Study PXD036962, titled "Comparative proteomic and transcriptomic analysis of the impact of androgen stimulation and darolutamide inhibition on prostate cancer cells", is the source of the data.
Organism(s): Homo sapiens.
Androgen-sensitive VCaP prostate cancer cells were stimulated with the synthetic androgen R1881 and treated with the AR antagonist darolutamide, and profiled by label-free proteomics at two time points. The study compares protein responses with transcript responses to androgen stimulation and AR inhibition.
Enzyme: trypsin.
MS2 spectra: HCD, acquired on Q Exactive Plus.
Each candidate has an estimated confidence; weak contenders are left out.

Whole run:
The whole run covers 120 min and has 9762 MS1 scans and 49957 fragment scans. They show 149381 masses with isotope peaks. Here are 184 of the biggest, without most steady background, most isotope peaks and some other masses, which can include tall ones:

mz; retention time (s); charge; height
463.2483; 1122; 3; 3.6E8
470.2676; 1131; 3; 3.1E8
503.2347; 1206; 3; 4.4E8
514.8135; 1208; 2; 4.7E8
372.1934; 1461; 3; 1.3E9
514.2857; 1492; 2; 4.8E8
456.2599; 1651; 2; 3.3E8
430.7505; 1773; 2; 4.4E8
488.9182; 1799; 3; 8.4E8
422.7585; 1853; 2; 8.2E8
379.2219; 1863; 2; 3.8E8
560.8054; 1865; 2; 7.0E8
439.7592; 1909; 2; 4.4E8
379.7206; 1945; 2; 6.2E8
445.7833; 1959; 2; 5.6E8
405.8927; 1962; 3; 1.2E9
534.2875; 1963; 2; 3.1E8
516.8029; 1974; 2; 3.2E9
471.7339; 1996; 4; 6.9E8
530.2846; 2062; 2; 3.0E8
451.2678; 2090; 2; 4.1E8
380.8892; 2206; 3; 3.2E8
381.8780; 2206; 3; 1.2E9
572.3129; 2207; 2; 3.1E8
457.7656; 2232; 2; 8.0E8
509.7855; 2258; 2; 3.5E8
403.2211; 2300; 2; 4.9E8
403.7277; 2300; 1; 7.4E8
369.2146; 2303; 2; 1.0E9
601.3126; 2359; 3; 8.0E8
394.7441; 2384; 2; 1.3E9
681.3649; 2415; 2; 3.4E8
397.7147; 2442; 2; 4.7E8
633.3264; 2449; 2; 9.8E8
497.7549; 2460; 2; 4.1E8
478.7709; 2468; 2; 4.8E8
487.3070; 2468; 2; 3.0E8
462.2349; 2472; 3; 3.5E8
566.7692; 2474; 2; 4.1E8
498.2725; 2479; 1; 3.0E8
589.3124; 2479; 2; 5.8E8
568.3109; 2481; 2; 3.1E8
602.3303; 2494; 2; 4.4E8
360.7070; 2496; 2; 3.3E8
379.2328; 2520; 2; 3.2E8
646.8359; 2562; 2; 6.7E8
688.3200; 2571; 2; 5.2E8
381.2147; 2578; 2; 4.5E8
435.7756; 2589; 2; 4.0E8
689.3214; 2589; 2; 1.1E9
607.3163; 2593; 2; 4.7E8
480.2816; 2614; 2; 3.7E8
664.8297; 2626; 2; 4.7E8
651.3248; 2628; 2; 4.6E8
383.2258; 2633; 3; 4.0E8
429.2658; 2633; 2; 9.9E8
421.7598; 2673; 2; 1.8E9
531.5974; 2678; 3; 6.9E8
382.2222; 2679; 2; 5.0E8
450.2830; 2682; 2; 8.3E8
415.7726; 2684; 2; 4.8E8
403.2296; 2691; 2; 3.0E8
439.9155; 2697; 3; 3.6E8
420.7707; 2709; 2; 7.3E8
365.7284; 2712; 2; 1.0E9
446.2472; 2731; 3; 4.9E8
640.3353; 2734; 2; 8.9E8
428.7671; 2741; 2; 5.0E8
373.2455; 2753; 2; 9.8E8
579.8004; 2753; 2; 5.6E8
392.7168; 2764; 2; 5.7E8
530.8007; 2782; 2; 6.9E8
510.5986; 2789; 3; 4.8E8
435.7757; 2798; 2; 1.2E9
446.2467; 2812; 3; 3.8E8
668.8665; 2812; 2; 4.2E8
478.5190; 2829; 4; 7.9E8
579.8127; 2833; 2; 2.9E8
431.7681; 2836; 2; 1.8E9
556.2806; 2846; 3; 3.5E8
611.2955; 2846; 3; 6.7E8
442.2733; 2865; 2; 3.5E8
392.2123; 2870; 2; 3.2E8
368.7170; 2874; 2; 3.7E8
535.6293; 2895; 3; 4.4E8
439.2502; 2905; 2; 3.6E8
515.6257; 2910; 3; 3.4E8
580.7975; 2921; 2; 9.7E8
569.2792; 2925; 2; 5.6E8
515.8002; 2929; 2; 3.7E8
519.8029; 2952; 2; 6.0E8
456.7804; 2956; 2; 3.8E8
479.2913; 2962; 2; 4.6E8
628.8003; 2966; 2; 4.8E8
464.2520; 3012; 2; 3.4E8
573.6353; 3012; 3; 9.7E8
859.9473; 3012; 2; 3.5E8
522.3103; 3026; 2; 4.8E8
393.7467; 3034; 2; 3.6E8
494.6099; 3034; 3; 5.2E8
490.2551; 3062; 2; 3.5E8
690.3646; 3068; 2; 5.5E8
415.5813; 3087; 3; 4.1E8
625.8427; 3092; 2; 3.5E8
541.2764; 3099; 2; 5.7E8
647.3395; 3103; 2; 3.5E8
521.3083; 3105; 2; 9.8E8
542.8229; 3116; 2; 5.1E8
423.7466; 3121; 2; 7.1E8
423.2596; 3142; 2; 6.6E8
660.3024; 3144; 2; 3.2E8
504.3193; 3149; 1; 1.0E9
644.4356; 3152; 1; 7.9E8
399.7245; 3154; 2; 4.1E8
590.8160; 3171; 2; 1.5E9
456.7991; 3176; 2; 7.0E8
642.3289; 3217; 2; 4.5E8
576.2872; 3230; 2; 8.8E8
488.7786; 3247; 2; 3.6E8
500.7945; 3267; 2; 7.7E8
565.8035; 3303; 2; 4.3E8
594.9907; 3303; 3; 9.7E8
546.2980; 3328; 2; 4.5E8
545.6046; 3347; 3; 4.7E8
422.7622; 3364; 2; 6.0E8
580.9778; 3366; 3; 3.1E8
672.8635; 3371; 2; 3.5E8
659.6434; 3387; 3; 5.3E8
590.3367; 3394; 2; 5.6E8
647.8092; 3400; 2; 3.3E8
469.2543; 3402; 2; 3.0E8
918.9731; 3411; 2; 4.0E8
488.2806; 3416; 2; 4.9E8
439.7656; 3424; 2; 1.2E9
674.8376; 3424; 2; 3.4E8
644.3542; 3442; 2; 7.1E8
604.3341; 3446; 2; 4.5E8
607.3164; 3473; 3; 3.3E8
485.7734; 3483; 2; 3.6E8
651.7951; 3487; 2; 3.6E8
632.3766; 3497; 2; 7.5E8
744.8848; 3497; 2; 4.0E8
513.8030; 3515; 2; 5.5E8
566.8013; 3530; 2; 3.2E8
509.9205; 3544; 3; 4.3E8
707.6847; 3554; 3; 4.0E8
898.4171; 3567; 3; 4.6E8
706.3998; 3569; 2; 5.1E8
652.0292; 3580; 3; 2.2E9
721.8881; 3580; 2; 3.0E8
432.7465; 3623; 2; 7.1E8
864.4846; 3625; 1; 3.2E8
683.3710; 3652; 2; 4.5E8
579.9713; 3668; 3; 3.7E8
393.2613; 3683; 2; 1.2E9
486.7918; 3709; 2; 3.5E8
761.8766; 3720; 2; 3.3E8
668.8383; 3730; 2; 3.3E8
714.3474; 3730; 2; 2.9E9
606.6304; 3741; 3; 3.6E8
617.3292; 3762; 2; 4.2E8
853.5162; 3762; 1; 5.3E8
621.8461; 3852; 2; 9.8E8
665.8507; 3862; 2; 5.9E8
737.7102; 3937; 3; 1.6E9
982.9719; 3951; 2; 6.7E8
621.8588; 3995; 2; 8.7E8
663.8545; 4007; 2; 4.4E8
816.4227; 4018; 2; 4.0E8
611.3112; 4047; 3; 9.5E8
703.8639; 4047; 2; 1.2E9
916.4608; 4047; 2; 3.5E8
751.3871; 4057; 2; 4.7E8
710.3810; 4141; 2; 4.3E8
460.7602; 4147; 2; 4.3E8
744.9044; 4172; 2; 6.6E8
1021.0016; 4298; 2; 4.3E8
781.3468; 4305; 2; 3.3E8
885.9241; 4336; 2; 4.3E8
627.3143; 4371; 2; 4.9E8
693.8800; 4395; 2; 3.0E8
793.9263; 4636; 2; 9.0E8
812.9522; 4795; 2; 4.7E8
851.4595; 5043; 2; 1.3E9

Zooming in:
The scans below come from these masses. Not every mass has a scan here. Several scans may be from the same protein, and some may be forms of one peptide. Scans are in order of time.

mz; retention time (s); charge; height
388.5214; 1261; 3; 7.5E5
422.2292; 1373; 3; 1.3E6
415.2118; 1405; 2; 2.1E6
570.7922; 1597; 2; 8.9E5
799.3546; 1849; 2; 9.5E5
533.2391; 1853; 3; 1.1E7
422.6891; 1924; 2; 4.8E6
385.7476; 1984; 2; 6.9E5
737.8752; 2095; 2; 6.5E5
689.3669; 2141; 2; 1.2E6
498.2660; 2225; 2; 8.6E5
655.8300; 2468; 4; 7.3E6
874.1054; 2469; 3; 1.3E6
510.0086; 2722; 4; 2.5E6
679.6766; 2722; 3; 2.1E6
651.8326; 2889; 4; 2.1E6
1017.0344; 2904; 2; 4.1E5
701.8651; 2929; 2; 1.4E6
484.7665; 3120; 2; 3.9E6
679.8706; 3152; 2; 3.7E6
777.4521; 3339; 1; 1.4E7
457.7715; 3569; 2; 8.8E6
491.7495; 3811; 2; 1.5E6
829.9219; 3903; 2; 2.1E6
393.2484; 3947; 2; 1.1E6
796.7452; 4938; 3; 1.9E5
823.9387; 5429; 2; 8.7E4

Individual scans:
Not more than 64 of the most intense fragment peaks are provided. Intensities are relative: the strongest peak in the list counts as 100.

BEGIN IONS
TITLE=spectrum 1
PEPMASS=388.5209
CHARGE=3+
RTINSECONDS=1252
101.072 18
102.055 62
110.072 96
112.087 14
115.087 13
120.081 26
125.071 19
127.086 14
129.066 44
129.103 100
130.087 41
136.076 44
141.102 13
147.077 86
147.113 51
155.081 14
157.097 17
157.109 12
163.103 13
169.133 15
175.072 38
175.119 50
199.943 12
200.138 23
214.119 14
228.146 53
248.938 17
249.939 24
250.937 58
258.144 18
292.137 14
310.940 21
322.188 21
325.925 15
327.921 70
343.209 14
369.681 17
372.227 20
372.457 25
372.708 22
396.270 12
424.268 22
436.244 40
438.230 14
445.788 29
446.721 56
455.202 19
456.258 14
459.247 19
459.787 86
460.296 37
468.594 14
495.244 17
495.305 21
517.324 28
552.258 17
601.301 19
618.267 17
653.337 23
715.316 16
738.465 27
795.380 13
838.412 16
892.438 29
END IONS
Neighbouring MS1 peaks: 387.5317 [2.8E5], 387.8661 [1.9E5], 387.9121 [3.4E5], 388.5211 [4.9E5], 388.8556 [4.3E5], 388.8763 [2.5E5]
Matched peaks:
mz,ion
147.11,y1 +K
438.23,y3 +YQ
601.30,y4 +Y
369.68,y5^2+ +H
795.38,y6 +G
892.44,y7 +P
446.72,y7^2+
495.24,y8^2+ +P
175.07,b2 +SS
129.10,y1-18
130.09,y1-17
258.14,y2-17
147.08,a2
455.20,int. PGHY
552.26,int. PPGHY
618.27,int. PGHYY
715.32,int. PPGHYY
101.07,imm Q
110.07,imm H
136.08,imm Y
Proposed sequence: SSPPGHYYQK
Probability: 99%
Next best: none found
Source protein: OCIA domain-containing protein 1 (OCIAD1, Q9NX40)

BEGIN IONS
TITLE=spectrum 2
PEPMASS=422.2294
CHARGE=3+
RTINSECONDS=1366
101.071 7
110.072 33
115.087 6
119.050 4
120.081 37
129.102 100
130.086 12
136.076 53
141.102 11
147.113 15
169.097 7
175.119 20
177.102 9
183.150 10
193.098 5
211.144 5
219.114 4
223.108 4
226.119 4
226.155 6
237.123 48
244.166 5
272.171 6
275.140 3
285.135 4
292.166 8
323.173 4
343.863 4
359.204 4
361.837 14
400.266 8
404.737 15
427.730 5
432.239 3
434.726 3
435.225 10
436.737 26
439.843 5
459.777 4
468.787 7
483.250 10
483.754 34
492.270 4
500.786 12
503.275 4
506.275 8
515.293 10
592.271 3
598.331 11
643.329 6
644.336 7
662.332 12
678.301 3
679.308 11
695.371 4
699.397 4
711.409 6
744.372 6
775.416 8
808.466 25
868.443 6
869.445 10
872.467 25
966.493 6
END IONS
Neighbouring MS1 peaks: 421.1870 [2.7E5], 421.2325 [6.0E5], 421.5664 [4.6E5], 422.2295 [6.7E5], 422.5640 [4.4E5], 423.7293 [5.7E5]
Matched peaks:
mz,ion
147.11,y1 +K
244.17,y2 +P
400.27,y3 +R
515.29,y4 +D
662.33,y5 +M(+15.99)
775.42,y6 +L
872.47,y7 +P
436.74,y7^2+
500.79,y8^2+ +K
129.10,y1-18
130.09,y1-17
598.33,y5-64
808.47,y7-64
404.74,y7-64^2+
427.73,y7-18^2+
468.79,y8-64^2+
492.27,y8-17^2+
237.12,a2
136.08,imm Y
Proposed sequence: TYKPLM(+15.99)DRPK
Probability: 99%
Next best: none found
Source protein: tRNA pseudouridine(38/39) synthase (PUS3, Q9BZE2)
Another precursor seems to contribute: KPAPPQHFSPR, 3+, precursor 421.23. Ions: y1 175.12, b2 226.16, y2 272.17, y3 359.20, y4 506.28, y5 643.33, y7 868.44

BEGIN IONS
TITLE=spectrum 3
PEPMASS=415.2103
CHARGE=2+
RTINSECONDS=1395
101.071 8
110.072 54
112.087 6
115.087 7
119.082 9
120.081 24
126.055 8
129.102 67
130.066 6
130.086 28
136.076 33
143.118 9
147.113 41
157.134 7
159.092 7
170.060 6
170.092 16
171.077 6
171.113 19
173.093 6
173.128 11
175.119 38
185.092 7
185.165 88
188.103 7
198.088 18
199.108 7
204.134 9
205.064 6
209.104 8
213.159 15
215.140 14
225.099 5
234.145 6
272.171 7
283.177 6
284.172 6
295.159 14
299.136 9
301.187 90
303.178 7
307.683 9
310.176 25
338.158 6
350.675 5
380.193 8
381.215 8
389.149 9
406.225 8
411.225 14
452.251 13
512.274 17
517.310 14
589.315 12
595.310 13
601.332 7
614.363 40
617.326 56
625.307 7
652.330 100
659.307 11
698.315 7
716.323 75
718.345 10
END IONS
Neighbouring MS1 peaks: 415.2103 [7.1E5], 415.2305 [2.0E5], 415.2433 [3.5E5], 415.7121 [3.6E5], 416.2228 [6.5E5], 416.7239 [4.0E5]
Matched peaks:
mz,ion
147.11,y1 +K
310.18,y2 +Y
411.23,y3 +T
512.27,y4 +T
659.31,y5 +M(+15.99)
716.32,y6 +G
171.11,b2 +IG
129.10,y1-18
130.09,y1-17
595.31,y5-64
652.33,y6-64
698.32,y6-18
143.12,a2
136.08,imm Y
Proposed sequence: IGM(+15.99)TTYK
Probability: 99%
Next best: none found
Source protein: Cordon-bleu protein-like 1 (COBLL1, Q53SF7)

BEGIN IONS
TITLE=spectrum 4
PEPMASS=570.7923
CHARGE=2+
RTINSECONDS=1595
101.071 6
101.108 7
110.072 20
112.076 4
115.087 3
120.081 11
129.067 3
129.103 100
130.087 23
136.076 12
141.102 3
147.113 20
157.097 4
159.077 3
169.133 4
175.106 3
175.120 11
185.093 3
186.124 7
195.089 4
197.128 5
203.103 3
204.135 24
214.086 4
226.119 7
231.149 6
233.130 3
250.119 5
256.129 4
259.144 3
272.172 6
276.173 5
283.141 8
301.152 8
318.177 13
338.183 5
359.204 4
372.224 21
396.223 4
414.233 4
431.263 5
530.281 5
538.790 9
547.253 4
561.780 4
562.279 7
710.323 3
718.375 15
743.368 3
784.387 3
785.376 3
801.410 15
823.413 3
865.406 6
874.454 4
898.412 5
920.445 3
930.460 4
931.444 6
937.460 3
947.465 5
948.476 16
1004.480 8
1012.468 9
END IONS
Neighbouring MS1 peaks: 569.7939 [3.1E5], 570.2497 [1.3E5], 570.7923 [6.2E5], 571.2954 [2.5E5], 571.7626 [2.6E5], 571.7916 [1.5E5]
Matched peaks:
mz,ion
147.11,y1 +K
204.14,y2 +G
318.18,y3 +N
431.26,y4 +L
718.38,y7 +GTE
865.41,y8 +M(+15.99)
1012.47,y9 +F
276.17,b2 +KF
710.32,b6
823.41,b7 +L
937.46,b8 +N
129.10,y1-18
130.09,y1-17
186.12,y2-18
301.15,y3-17
414.23,y4-17
801.41,y8-64
948.48,y9-64
259.14,b2-17
101.11,a1
538.79,prec-64^2+
561.78,prec-18^2+
562.28,prec-17^2+
120.08,imm F
Proposed sequence: KFM(+15.99)GTELNGK
Probability: 99%
Next best: none found
Source protein: D-3-phosphoglycerate dehydrogenase (PHGDH, O43175)

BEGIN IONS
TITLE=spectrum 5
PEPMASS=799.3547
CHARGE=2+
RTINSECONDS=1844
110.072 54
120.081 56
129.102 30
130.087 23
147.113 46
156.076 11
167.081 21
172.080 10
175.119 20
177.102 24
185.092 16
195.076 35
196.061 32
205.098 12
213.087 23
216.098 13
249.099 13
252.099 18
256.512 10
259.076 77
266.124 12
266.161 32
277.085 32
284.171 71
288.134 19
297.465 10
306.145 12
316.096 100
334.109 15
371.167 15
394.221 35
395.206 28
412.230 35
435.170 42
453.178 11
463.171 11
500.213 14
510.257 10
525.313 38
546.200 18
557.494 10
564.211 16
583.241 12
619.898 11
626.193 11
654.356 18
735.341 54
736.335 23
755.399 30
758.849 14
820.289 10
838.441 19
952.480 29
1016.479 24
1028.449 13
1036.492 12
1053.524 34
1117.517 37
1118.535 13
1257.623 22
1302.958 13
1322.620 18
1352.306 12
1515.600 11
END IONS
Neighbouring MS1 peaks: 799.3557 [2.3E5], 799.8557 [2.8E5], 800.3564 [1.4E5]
Matched peaks:
mz,ion
147.11,y1 +K
284.17,y2 +H
412.23,y3 +Q
525.31,y4 +I
654.36,y5 +E
755.40,y6 +T
1016.48,y8 +NM(+15.99)
1117.52,y9 +T
277.09,b2 +EM(+15.99)
334.11,b3 +G
129.10,y1-18
130.09,y1-17
266.16,y2-18
394.22,y3-18
395.21,y3-17
838.44,y7-64
952.48,y8-64
1053.52,y9-64
1257.62,y11-64
213.09,b2-64
259.08,b2-18
316.10,b3-18
463.17,b4-18
564.21,b5-18
177.10,int. GF-28
205.10,int. GF
216.10,int. TN
266.12,int. QH
288.13,int. GFT-18
306.15,int. GFT
453.18,int. M(+15.99)GFT
110.07,imm H
120.08,imm F
Proposed sequence: EM(+15.99)GFTNM(+15.99)TEIQHK
Probability: 99%
Next best: none found
Source protein: ATP-dependent RNA helicase DDX18 (DDX18, Q9NVP1)

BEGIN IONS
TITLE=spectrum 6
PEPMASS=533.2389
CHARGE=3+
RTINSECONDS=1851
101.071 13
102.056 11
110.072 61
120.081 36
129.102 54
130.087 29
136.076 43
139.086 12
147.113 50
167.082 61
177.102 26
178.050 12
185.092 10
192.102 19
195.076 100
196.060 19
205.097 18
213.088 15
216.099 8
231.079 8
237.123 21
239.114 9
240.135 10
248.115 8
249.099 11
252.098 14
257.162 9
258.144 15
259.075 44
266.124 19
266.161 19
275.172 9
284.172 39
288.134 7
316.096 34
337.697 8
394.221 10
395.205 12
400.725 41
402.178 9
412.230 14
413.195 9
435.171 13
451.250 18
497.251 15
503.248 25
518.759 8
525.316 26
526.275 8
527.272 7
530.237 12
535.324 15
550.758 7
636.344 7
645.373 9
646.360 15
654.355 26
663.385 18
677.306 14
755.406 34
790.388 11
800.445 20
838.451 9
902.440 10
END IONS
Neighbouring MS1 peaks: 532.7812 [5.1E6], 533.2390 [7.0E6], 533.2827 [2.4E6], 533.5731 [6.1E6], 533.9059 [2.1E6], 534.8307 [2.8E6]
Same neutral mass as scan 5, at another charge and at about the same time. The peaks in common include scan 5's y1, y2, y3, y4, y5 and y6.
Matched peaks:
mz,ion
147.11,y1 +K
284.17,y2 +H
412.23,y3 +Q
525.32,y4 +I
654.36,y5 +E
755.41,y6 +T
902.44,y7 +M(+15.99)
129.10,y1-18
130.09,y1-17
266.16,y2-18
394.22,y3-18
395.21,y3-17
636.34,y5-18
550.76,y9-17^2+
213.09,b2-64
259.08,b2-18
316.10,b3-18
102.06,a1
101.07,imm Q
110.07,imm H
120.08,imm F
Proposed sequence: EM(+15.99)GFTNM(+15.99)TEIQHK
Probability: 99%
Next best: none found
Source protein: ATP-dependent RNA helicase DDX18 (DDX18, Q9NVP1)

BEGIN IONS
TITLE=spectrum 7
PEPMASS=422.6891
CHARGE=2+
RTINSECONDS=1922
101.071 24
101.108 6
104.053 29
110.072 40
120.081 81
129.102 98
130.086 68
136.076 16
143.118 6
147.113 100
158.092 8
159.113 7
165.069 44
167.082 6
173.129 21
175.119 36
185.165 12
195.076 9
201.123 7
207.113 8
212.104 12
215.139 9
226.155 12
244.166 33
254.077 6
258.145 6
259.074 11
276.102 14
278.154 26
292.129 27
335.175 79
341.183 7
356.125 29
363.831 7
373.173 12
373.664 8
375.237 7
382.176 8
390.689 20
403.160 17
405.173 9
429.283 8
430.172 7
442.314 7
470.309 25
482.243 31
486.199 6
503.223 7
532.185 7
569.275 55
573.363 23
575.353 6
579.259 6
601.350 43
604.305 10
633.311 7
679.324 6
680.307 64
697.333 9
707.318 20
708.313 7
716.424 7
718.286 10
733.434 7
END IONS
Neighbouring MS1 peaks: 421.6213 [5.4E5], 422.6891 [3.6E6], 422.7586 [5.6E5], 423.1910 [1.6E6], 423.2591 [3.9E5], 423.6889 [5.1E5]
Matched peaks:
mz,ion
147.11,y1 +K
278.15,y2 +M
335.18,y3 +G
482.24,y4 +F
569.28,y5 +S
697.33,y6 +Q
276.10,b2 +M(+15.99)Q
129.10,y1-18
130.09,y1-17
679.32,y6-18
680.31,y6-17
212.10,b2-64
259.07,b2-17
503.22,b5-64
390.69,prec-64^2+
292.13,int. SFG
101.07,imm Q
101.11,imm K
104.05,imm M
120.08,imm F
Proposed sequence: M(+15.99)QSFGMK
Probability: 99%
Next best: none found
Source protein: D-3-phosphoglycerate dehydrogenase (PHGDH, O43175)

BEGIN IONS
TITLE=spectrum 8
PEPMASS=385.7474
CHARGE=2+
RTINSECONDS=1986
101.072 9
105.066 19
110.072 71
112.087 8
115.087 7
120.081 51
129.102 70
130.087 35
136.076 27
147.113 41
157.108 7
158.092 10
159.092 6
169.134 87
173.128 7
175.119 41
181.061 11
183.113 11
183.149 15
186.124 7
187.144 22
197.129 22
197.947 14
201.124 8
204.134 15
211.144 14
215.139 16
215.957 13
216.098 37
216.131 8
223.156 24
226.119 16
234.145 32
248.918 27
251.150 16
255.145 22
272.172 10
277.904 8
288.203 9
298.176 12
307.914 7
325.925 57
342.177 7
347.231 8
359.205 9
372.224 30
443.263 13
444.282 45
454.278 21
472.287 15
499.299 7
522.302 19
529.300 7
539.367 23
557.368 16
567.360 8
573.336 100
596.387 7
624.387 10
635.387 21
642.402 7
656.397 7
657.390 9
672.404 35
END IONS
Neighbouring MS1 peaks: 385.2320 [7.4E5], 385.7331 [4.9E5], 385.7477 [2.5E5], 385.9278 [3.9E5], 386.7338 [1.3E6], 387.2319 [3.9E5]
Matched peaks:
mz,ion
147.11,y1 +K
204.13,y2 +G
454.28,b4
567.36,b5 +L
624.39,b6 +G
129.10,y1-18
130.09,y1-17
186.12,y2-18
539.37,a5
596.39,a6
112.09,imm R-17
Proposed sequence: RLPSLGK
Probability: 90%
Next best: none found
Source protein: Terminal uridylyltransferase 4 (TUT4, Q5TAX3)

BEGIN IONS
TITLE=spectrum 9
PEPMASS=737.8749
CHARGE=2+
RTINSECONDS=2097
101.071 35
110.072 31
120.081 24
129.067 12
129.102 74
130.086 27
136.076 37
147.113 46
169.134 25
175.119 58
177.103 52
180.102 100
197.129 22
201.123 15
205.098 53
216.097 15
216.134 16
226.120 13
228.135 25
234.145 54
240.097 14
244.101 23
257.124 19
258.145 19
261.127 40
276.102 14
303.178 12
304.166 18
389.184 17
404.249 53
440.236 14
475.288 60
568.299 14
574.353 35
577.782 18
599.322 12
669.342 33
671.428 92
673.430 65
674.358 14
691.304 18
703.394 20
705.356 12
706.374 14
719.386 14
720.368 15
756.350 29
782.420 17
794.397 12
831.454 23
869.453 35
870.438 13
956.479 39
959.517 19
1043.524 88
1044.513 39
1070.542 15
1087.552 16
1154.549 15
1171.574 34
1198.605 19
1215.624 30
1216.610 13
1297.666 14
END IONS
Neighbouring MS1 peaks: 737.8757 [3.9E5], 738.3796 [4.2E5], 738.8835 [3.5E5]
Matched peaks:
mz,ion
175.12,y1 +R
303.18,y2 +Q
440.24,y3 +H
568.30,y4 +Q
669.34,y5 +T
782.42,y6 +L
869.45,y7 +S
956.48,y8 +S
1043.52,y9 +S
1171.57,y10 +Q
205.10,b2 +GF
304.17,b3 +V
1154.55,b11-18
577.78,b11-18^2+
177.10,a2
101.07,imm Q
110.07,imm H
120.08,imm F
Proposed sequence: GFVQSSSLTQHQR
Probability: 99%
Next best: none found
Source protein: Neurotrophin receptor-interacting factor homolog (ZNF274, Q96GC6)

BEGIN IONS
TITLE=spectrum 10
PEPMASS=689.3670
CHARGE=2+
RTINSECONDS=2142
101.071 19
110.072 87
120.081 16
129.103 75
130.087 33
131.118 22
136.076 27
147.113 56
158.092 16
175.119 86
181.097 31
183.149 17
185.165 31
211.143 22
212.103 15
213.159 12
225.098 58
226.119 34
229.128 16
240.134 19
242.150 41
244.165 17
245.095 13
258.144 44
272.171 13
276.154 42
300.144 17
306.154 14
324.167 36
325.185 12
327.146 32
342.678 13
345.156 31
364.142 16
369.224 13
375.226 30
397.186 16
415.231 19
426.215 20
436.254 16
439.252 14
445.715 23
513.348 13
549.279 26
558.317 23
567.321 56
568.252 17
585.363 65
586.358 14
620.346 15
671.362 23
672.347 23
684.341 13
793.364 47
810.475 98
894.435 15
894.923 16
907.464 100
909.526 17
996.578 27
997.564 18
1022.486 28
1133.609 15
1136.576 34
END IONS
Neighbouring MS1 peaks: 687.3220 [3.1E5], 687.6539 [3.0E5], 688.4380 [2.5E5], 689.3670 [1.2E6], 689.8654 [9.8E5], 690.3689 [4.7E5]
Matched peaks:
mz,ion
147.11,y1 +K
276.15,y2 +E
375.23,y3 +V
585.36,y5 +PL
810.48,y7 +PQ
909.53,y8 +V
996.58,y9 +S
1133.61,y10 +H
567.32,y10^2+
245.10,b2 +M(+15.99)P
568.25,b5 +HSV
793.36,b7 +PQ
397.19,b7^2+
445.72,b8^2+ +P
129.10,y1-18
130.09,y1-17
258.14,y2-18
558.32,y10-18^2+
181.10,b2-64
364.14,b3-18
306.15,int. HSV-18
324.17,int. HSV
325.19,int. VPQ
436.25,int. PQPL
439.25,int. PLVE
101.07,imm Q
110.07,imm H
Proposed sequence: M(+15.99)PHSVPQPLVEK
Probability: 99%
Next best: none found
Source protein: Cordon-bleu protein-like 1 (COBLL1, Q53SF7)

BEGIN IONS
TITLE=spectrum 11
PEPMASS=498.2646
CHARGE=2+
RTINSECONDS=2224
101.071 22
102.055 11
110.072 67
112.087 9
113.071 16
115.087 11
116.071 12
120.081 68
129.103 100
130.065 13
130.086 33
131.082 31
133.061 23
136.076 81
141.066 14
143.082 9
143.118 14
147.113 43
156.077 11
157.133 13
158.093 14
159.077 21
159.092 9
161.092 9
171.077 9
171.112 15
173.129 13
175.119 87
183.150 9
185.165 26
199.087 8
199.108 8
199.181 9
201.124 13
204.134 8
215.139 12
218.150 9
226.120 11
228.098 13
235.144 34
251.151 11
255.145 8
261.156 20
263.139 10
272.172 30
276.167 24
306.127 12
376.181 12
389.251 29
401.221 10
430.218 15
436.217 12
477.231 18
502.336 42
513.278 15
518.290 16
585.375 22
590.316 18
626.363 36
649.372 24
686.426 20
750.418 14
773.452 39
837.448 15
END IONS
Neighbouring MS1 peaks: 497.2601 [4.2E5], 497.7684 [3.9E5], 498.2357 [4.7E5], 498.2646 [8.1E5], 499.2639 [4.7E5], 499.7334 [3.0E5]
Matched peaks:
mz,ion
175.12,y1 +R
276.17,y2 +T
389.25,y3 +L
502.34,y4 +L
649.37,y5 +M(+15.99)
750.42,y6 +T
837.45,y7 +S
159.08,b2 +GT
158.09,y1-17
585.38,y5-64
773.45,y7-64
141.07,b2-18
228.10,b3-18
131.08,a2
112.09,imm R-17
Proposed sequence: GTSTM(+15.99)LLTR
Probability: 99%
Next best: none found
Source protein: Thioredoxin domain-containing protein 16 (TXNDC16, Q9P2K2)

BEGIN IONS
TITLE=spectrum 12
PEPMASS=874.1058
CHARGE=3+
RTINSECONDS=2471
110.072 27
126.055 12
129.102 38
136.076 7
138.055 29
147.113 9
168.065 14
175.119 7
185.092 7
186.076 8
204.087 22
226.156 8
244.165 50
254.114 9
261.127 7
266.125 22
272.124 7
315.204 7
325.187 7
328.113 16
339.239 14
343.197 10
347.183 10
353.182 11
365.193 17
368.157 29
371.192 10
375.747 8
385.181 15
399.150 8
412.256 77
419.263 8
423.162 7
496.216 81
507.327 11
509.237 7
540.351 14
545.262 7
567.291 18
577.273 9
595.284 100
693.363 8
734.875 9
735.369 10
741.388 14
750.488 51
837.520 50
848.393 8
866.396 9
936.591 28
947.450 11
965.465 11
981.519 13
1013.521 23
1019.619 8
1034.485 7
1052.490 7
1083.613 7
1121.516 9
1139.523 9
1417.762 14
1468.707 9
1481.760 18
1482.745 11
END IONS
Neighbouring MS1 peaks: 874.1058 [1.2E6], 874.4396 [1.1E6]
Matched peaks:
mz,ion
147.11,y1 +K
244.17,y2 +P
315.20,y3 +A
412.26,y4 +P
540.35,y5 +K
750.49,y7 +PL
375.75,y7^2+
837.52,y8 +S
419.26,y8^2+
936.59,y9 +V
1083.61,y10 +M(+15.99)
1481.76,y14
741.39,y14^2+
1013.52,y20^2+
368.16,b3 +TEH
496.22,b4 +Q
595.28,b5 +V
866.40,b8 +PSS
965.47,b9 +V
1052.49,b10 +S
1139.52,b11 +S
129.10,y1-18
226.16,y2-18
1019.62,y10-64
1417.76,y14-64
981.52,y20-64^2+
577.27,b5-18
848.39,b8-18
947.45,b9-18
1034.49,b10-18
1121.52,b11-18
567.29,a5
185.09,int. PS
254.11,int. PSS-18
266.13,int. HQ
272.12,int. PSS
325.19,int. QVP
328.11,int. PDD
339.24,int. PLK
365.19,int. HQV
371.19,int. VPSS
399.15,int. PDDA
507.33,int. PLKPA
110.07,imm H
Proposed sequence: TEHQVPSSVSSPDDAM(+15.99)VSPLKPAPK
Probability: 99%
Next best: none found
Source protein: Cordon-bleu protein-like 1 (COBLL1, Q53SF7)

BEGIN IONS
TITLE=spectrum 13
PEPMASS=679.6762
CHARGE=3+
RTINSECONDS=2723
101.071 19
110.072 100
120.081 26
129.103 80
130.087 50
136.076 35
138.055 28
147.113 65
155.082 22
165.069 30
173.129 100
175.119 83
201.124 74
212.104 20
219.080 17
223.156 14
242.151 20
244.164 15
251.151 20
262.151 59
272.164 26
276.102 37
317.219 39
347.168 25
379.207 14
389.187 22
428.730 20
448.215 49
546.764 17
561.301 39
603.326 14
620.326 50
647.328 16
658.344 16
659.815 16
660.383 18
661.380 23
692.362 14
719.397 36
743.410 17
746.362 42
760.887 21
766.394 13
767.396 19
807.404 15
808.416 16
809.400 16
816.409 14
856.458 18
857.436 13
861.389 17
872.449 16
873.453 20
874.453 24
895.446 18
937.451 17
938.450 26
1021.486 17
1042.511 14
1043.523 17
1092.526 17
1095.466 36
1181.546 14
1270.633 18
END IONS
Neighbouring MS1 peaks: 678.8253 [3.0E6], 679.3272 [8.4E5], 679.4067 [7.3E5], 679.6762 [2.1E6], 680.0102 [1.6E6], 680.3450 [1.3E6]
Matched peaks:
mz,ion
147.11,y1 +K
317.22,y3 +GL
620.33,y6 +TSD
719.40,y7 +V
856.46,y8 +H
428.73,y8^2+
1042.51,y10 +GE
1270.63,y12 +VE
692.36,y13^2+ +L
760.89,y14^2+ +H
276.10,b2 +M(+15.99)Q
389.19,b3 +L
767.40,b6 +QHL
659.82,b11^2+
129.10,y1-18
130.09,y1-17
816.41,y15-17^2+
872.45,y16-18^2+
212.10,b2-64
937.45,b17-17^2+
658.34,prec-64^3+
379.21,int. LQH
101.07,imm Q
110.07,imm H
1043.52,y10 13C
Proposed sequence: M(+15.99)QLQHLVEGEHVTSDGLK
Probability: 99%
Next best: none found
Source protein: Unconventional myosin-Vc (MYO5C, Q9NQX4)

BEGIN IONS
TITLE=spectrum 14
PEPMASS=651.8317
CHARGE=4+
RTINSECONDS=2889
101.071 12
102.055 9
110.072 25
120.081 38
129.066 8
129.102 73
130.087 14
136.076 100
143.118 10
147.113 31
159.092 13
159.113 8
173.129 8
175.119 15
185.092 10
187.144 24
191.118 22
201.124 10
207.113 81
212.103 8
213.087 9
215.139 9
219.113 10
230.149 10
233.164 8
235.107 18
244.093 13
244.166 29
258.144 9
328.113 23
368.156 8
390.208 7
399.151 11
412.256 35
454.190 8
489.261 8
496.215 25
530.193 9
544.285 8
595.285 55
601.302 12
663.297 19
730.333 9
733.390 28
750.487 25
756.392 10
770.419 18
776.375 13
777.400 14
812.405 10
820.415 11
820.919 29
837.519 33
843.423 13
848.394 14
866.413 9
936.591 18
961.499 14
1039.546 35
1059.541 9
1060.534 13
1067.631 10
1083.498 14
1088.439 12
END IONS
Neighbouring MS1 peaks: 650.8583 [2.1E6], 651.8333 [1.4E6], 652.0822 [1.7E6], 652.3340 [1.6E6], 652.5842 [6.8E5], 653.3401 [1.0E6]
Against scan 12, the neutral mass is about 16.00 Da lighter. Shared peaks include that scan's b4, b5, y1, y2, y4, y7, y8 and y9. Shifted by that mass, divided by the ion's charge: that scan's y10 to 1067.63, y14^2+ to 733.39.
Matched peaks:
mz,ion
147.11,y1 +K
244.17,y2 +P
412.26,y4 +PA
750.49,y7 +PLK
837.52,y8 +S
936.59,y9 +V
1067.63,y10 +M
733.39,y14^2+
489.26,y14^3+
820.42,y16^2+ +SS
368.16,b3 +TEH
496.22,b4 +Q
595.29,b5 +V
129.10,y1-18
130.09,y1-17
213.09,b2-18
848.39,b8-18
328.11,int. PDD
399.15,int. PDDA
530.19,int. PDDAM
101.07,imm Q
102.06,imm E
110.07,imm H
Proposed sequence: TEHQVPSSVSSPDDAMVSPLKPAPK
Probability: 99%
Next best: none found
Source protein: Cordon-bleu protein-like 1 (COBLL1, Q53SF7)

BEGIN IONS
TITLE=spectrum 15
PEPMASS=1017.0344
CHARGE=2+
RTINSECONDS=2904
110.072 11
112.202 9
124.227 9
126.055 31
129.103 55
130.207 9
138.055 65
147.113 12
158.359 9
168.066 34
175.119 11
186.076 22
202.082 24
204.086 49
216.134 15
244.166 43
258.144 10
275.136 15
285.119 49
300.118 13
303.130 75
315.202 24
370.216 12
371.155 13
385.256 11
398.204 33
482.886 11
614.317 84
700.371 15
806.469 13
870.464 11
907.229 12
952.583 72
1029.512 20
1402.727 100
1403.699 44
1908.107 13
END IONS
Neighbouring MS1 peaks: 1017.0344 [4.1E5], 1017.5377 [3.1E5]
Matched peaks:
mz,ion
147.11,y1 +K
244.17,y2 +P
315.20,y3 +A
614.32,y6 +PSD
1029.51,y10
1402.73,y13 +PYI
202.08,b2 +SN
303.13,b3 +T
129.10,y1-18
285.12,b3-18
398.20,b4-18
275.14,a3
216.13,int. SK
300.12,int. PSD
371.16,int. PSDA
Proposed sequence: SNTISKPYISNTLPSDAPK
Probability: 90%
Next best: none found
Source protein: Cordon-bleu protein-like 1 (COBLL1, Q53SF7)

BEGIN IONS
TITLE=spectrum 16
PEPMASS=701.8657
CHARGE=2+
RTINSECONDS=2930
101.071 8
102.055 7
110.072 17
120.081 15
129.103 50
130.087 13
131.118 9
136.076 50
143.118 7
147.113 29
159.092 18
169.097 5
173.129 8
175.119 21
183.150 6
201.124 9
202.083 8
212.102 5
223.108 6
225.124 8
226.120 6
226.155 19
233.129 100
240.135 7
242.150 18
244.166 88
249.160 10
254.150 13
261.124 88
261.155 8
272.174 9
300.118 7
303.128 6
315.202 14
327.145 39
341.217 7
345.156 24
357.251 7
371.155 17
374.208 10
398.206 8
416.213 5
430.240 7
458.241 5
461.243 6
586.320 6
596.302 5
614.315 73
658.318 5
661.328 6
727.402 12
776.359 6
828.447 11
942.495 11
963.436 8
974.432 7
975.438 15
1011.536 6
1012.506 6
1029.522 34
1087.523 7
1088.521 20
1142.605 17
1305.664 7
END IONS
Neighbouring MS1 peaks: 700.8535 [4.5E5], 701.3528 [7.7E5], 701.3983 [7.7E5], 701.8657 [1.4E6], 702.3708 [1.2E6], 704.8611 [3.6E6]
Against scan 15, the neutral mass is about 630.34 Da lighter. Recurring here: scan 15's y1, y2, y3, y6 and y10.
Matched peaks:
mz,ion
147.11,y1 +K
244.17,y2 +P
315.20,y3 +A
614.32,y6 +PSD
727.40,y7 +L
828.45,y8 +T
942.50,y9 +N
1029.52,y10 +S
1142.61,y11 +I
1305.66,y12 +Y
261.12,b2 +PY
374.21,b3 +I
461.24,b4 +S
1088.52,b10
129.10,y1-18
130.09,y1-17
226.16,y2-18
596.30,y6-18
658.32,b6-18
233.13,a2
169.10,int. AP
173.13,int. IS-28
201.12,int. IS
202.08,int. SN
300.12,int. PSD
303.13,int. SNT
371.16,int. PSDA
416.21,int. ISNT
136.08,imm Y
Proposed sequence: PYISNTLPSDAPK
Probability: 99%
Next best: none found
Source protein: Cordon-bleu protein-like 1 (COBLL1, Q53SF7)

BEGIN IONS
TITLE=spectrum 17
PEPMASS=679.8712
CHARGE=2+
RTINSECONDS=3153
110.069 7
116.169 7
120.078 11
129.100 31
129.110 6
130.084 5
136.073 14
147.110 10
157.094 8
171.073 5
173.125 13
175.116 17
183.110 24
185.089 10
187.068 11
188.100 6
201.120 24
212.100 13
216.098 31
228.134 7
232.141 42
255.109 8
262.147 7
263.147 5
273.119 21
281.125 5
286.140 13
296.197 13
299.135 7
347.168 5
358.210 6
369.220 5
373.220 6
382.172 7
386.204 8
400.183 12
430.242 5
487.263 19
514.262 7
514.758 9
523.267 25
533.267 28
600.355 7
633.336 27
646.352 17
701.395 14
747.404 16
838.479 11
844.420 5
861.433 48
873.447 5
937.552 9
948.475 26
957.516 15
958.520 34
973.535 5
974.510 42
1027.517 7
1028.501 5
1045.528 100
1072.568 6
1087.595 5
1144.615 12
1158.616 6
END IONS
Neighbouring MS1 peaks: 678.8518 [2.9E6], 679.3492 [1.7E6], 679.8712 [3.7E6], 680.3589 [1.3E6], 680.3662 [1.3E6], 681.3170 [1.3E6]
Matched peaks:
mz,ion
175.12,y1 +R
232.14,y2 +G
347.17,y3 +N(+0.98)
533.27,y5 +SV
646.35,y6 +I
747.40,y7 +T
861.43,y8 +N
948.48,y9 +S
1045.53,y10 +P
523.27,y10^2+
1158.62,y11 +I
201.12,b2 +VT
844.42,y8-17
1027.52,y10-18
1028.50,y10-17
514.26,y10-18^2+
514.76,y10-17^2+
183.11,b2-18
296.20,b3-18
173.13,a2
216.10,int. NT
281.13,int. PSN-18
299.14,int. PSN
400.18,int. PSNT
Proposed sequence: VTIPSNTISVN(+0.98)GR
Probability: 99%
Next best: none found
Source protein: Cordon-bleu protein-like 1 (COBLL1, Q53SF7)

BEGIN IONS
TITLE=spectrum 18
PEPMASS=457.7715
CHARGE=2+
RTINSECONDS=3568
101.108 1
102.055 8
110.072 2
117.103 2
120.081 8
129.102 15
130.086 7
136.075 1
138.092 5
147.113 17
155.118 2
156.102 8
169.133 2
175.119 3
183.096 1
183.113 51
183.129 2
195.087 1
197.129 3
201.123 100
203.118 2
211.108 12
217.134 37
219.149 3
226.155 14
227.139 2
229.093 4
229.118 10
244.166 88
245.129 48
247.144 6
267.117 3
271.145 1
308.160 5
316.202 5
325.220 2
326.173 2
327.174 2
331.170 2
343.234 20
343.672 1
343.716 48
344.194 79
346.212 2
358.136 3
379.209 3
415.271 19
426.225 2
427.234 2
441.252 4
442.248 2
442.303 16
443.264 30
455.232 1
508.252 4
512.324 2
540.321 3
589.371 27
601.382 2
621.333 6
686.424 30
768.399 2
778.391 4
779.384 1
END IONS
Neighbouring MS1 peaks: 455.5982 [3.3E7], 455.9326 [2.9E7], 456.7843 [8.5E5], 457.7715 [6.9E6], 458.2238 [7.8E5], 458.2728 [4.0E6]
Matched peaks:
mz,ion
147.11,y1 +K
244.17,y2 +P
343.23,y3 +V
442.30,y4 +V
589.37,y5 +F
686.42,y6 +P
343.72,y6^2+
229.12,b2 +EV
326.17,b3 +P
129.10,y1-18
130.09,y1-17
226.16,y2-18
227.14,y2-17
211.11,b2-18
308.16,b3-18
455.23,b4-18
102.06,a1
201.12,a2
169.13,int. VP-28
197.13,int. VP
217.13,int. PF-28
219.15,int. FV-28
245.13,int. PF
247.14,int. FV
344.19,int. VPF
346.21,int. FVV
443.26,int. VPFV
540.32,int. PFVVP
101.11,imm K
120.08,imm F
Proposed sequence: EVPFVVPK
Probability: 99%
Next best: none found
Source protein: Tandem C2 domains nuclear protein (TC2N, Q8N9U0)

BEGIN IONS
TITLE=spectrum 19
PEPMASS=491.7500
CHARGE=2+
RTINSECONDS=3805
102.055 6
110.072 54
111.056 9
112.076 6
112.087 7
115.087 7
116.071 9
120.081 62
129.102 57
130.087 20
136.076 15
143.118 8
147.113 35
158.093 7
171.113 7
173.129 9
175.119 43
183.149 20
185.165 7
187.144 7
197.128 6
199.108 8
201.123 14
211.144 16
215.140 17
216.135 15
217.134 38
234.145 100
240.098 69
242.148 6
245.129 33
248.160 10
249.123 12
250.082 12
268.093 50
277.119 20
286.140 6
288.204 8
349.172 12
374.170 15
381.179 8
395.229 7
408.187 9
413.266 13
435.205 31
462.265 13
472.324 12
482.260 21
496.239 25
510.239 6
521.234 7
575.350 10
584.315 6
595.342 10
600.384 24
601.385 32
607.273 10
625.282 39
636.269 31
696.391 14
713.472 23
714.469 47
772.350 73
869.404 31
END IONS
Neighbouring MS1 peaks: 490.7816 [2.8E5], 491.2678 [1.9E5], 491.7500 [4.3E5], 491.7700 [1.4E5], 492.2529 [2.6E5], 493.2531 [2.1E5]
Matched peaks:
mz,ion
147.11,y1 +K
234.15,y2 +S
349.17,y3 +D
496.24,y4 +F
625.28,y5 +E
772.35,y6 +F
869.40,y7 +P
435.21,y7^2+
211.14,b2 +LP
129.10,y1-18
130.09,y1-17
216.14,y2-18
607.27,y5-18
183.15,a2
374.17,int. PFE
636.27,int. PFEFD
102.06,imm E
120.08,imm F
Proposed sequence: LPFEFDSK
Probability: 99%
Next best: none found
Source protein: Unconventional myosin-Vc (MYO5C, Q9NQX4)
Another precursor seems to contribute: DGLTISFTK, 2+, precursor 491.27. Ions: y2 248.16, b3 286.14, y3 395.23, y4 482.26, y5 595.34, y6 696.39

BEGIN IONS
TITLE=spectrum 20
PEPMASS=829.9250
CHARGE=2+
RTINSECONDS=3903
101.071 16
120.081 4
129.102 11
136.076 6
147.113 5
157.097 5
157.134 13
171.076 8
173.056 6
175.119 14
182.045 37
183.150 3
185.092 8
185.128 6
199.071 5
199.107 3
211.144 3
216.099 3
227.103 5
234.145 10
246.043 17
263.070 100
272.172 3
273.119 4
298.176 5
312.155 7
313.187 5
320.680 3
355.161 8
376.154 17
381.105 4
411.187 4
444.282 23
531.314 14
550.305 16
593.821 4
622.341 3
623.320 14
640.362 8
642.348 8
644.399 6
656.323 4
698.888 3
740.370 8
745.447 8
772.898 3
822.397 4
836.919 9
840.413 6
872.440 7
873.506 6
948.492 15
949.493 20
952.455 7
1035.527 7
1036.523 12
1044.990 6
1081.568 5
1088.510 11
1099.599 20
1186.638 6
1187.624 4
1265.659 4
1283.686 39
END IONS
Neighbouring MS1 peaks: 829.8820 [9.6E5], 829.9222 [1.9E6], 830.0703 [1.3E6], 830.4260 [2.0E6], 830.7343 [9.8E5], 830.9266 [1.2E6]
Matched peaks:
mz,ion
147.11,y1 +K
234.15,y2 +S
444.28,y4 +PL
531.31,y5 +S
644.40,y6 +L
745.45,y7 +T
873.51,y8 +Q
1099.60,y10 +PE
550.31,y10^2+
1186.64,y11 +S
593.82,y11^2+
1283.69,y12 +P
642.35,y12^2+
698.89,y13^2+ +L
263.07,b2 +DM(+15.99)
376.15,b3 +L
129.10,y1-18
199.07,b2-64
312.16,b3-64
157.10,int. PS-28
183.15,int. LP-28
185.09,int. PS
199.11,int. PE-28
211.14,int. LP
227.10,int. PE
298.18,int. LPS
355.16,int. PEQ
411.19,int. PSPE
656.32,int. PEQTLS
101.07,imm Q
Proposed sequence: DM(+15.99)LPSPEQTLSPLSK
Probability: 99%
Next best: none found
Source protein: Cordon-bleu protein-like 1 (COBLL1, Q53SF7)

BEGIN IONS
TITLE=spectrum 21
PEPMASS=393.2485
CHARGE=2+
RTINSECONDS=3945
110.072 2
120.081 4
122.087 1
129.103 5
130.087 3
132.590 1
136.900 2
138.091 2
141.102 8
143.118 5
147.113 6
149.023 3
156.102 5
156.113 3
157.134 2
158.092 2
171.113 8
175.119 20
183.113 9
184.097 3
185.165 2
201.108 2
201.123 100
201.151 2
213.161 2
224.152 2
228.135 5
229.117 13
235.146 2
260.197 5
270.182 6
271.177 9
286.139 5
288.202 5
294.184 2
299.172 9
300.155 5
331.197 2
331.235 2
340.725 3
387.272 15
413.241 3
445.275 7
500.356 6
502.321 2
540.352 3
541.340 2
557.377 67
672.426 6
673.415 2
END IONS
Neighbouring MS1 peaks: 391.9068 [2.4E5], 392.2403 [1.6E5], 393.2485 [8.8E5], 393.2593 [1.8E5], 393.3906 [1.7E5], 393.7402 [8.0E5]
Matched peaks:
mz,ion
175.12,y1 +R
288.20,y2 +L
387.27,y3 +V
500.36,y4 +L
557.38,y5 +G
229.12,b2 +DL
286.14,b3 +G
158.09,y1-17
271.18,y2-17
540.35,y5-17
201.12,a2
143.12,int. LG-28
171.11,int. LG
185.17,int. LV-28
213.16,int. LV
270.18,int. GLV
Proposed sequence: DLGLVLR
Probability: 95%
Next best: none found
Source protein: Terminal uridylyltransferase 4 (TUT4, Q5TAX3)

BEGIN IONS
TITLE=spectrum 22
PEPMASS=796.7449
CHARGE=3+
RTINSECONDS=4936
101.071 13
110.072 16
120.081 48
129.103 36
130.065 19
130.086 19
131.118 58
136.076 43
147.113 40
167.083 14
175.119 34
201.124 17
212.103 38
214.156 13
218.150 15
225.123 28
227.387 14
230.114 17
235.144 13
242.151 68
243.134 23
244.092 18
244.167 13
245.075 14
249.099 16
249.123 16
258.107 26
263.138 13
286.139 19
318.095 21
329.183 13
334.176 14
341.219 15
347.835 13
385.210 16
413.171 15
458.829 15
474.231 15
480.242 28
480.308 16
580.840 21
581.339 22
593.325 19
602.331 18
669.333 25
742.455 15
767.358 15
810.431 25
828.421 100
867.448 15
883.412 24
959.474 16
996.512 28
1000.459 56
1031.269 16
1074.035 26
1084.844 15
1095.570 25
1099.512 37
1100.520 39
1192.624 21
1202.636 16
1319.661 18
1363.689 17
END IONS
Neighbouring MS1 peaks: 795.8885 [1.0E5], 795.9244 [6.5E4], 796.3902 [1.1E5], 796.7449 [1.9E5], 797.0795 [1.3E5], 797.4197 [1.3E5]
Matched peaks:
mz,ion
175.12,y1 +R
669.33,y5
883.41,y7 +VD
996.51,y8 +I
1095.57,y9 +V
1319.66,y11 +SH
1074.04,y19^2+
242.15,b2 +LQ
225.12,b2-17
214.16,a2
101.07,imm Q
110.07,imm H
Proposed sequence: LQEDGLLSNVSHVIVDEVHER
Probability: 90%
Next best: none found
Source protein: ATP-dependent RNA helicase DHX29 (DHX29, Q7Z478)

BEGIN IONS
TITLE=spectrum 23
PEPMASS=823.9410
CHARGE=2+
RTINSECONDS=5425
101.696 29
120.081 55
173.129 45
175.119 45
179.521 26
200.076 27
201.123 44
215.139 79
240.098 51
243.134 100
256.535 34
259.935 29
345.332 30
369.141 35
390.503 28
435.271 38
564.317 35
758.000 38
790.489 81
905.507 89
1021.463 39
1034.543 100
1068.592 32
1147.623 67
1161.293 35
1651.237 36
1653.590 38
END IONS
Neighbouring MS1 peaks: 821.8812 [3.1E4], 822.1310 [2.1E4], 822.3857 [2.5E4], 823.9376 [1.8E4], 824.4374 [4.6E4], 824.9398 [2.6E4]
Matched peaks:
mz,ion
175.12,y1 +R
435.27,y3 +FI
564.32,y4 +E
790.49,y6 +LI
905.51,y7 +N(+0.98)
1034.54,y8 +E
1147.62,y9 +L
243.13,b2 +LE
215.14,a2
120.08,imm F
Proposed sequence: LEEQLEN(+0.98)LIEFIR
Probability: 99%
Next best: none found
Source protein: Phosphomevalonate kinase (PMVK, Q15126)

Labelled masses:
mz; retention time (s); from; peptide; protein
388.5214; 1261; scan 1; SSPPGHYYQK; OCIAD1
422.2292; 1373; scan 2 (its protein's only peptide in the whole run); TYKPLM(+15.99)DRPK; PUS3 (rests on one peptide)
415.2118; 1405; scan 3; IGM(+15.99)TTYK; COBLL1
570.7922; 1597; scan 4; KFM(+15.99)GTELNGK; PHGDH
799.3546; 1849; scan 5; EM(+15.99)GFTNM(+15.99)TEIQHK; DDX18
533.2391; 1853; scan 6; EM(+15.99)GFTNM(+15.99)TEIQHK; DDX18
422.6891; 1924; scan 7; M(+15.99)QSFGMK; PHGDH
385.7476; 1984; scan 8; RLPSLGK; TUT4
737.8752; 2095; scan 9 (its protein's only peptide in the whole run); GFVQSSSLTQHQR; ZNF274 (rests on one peptide)
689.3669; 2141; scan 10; M(+15.99)PHSVPQPLVEK; COBLL1
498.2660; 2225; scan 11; GTSTM(+15.99)LLTR; TXNDC16
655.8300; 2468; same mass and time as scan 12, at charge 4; TEHQVPSSVSSPDDAM(+15.99)VSPLKPAPK; COBLL1
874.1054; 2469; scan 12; TEHQVPSSVSSPDDAM(+15.99)VSPLKPAPK; COBLL1
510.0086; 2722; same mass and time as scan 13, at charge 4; M(+15.99)QLQHLVEGEHVTSDGLK; MYO5C
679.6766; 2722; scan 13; M(+15.99)QLQHLVEGEHVTSDGLK; MYO5C
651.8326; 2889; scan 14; TEHQVPSSVSSPDDAMVSPLKPAPK; COBLL1
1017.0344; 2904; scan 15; SNTISKPYISNTLPSDAPK; COBLL1
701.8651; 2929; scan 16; PYISNTLPSDAPK; COBLL1
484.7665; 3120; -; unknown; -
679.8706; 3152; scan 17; VTIPSNTISVN(+0.98)GR; COBLL1
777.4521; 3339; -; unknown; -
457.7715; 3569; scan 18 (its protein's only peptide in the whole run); EVPFVVPK; TC2N (rests on one peptide)
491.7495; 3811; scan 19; LPFEFDSK; MYO5C
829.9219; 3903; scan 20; DM(+15.99)LPSPEQTLSPLSK; COBLL1
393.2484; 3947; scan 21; DLGLVLR; TUT4
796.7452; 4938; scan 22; LQEDGLLSNVSHVIVDEVHER; DHX29
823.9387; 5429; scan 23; LEEQLEN(+0.98)LIEFIR; PMVK

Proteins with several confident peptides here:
- Scans 3, 10, 12, 14, 15, 16, 17 and 20: 7 peptides of Cordon-bleu protein-like 1 (COBLL1, Q53SF7). These scans cover residues 273-291, 729-735, 804-828, 907-933 and 1101-1113 of its 1128 residues.
- Scans 4 and 7: 2 peptides of D-3-phosphoglycerate dehydrogenase (PHGDH, O43175). These scans cover residues 137-146 and 164-170 of its 533 residues.
- Scans 8 and 21: 2 peptides of Terminal uridylyltransferase 4 (TUT4, Q5TAX3). These scans cover residues 85-91 and 1174-1180 of its 1644 residues.
- Scans 13 and 19: 2 peptides of Unconventional myosin-Vc (MYO5C, Q9NQX4). These scans cover residues 657-664 and 1041-1058 of its 1742 residues.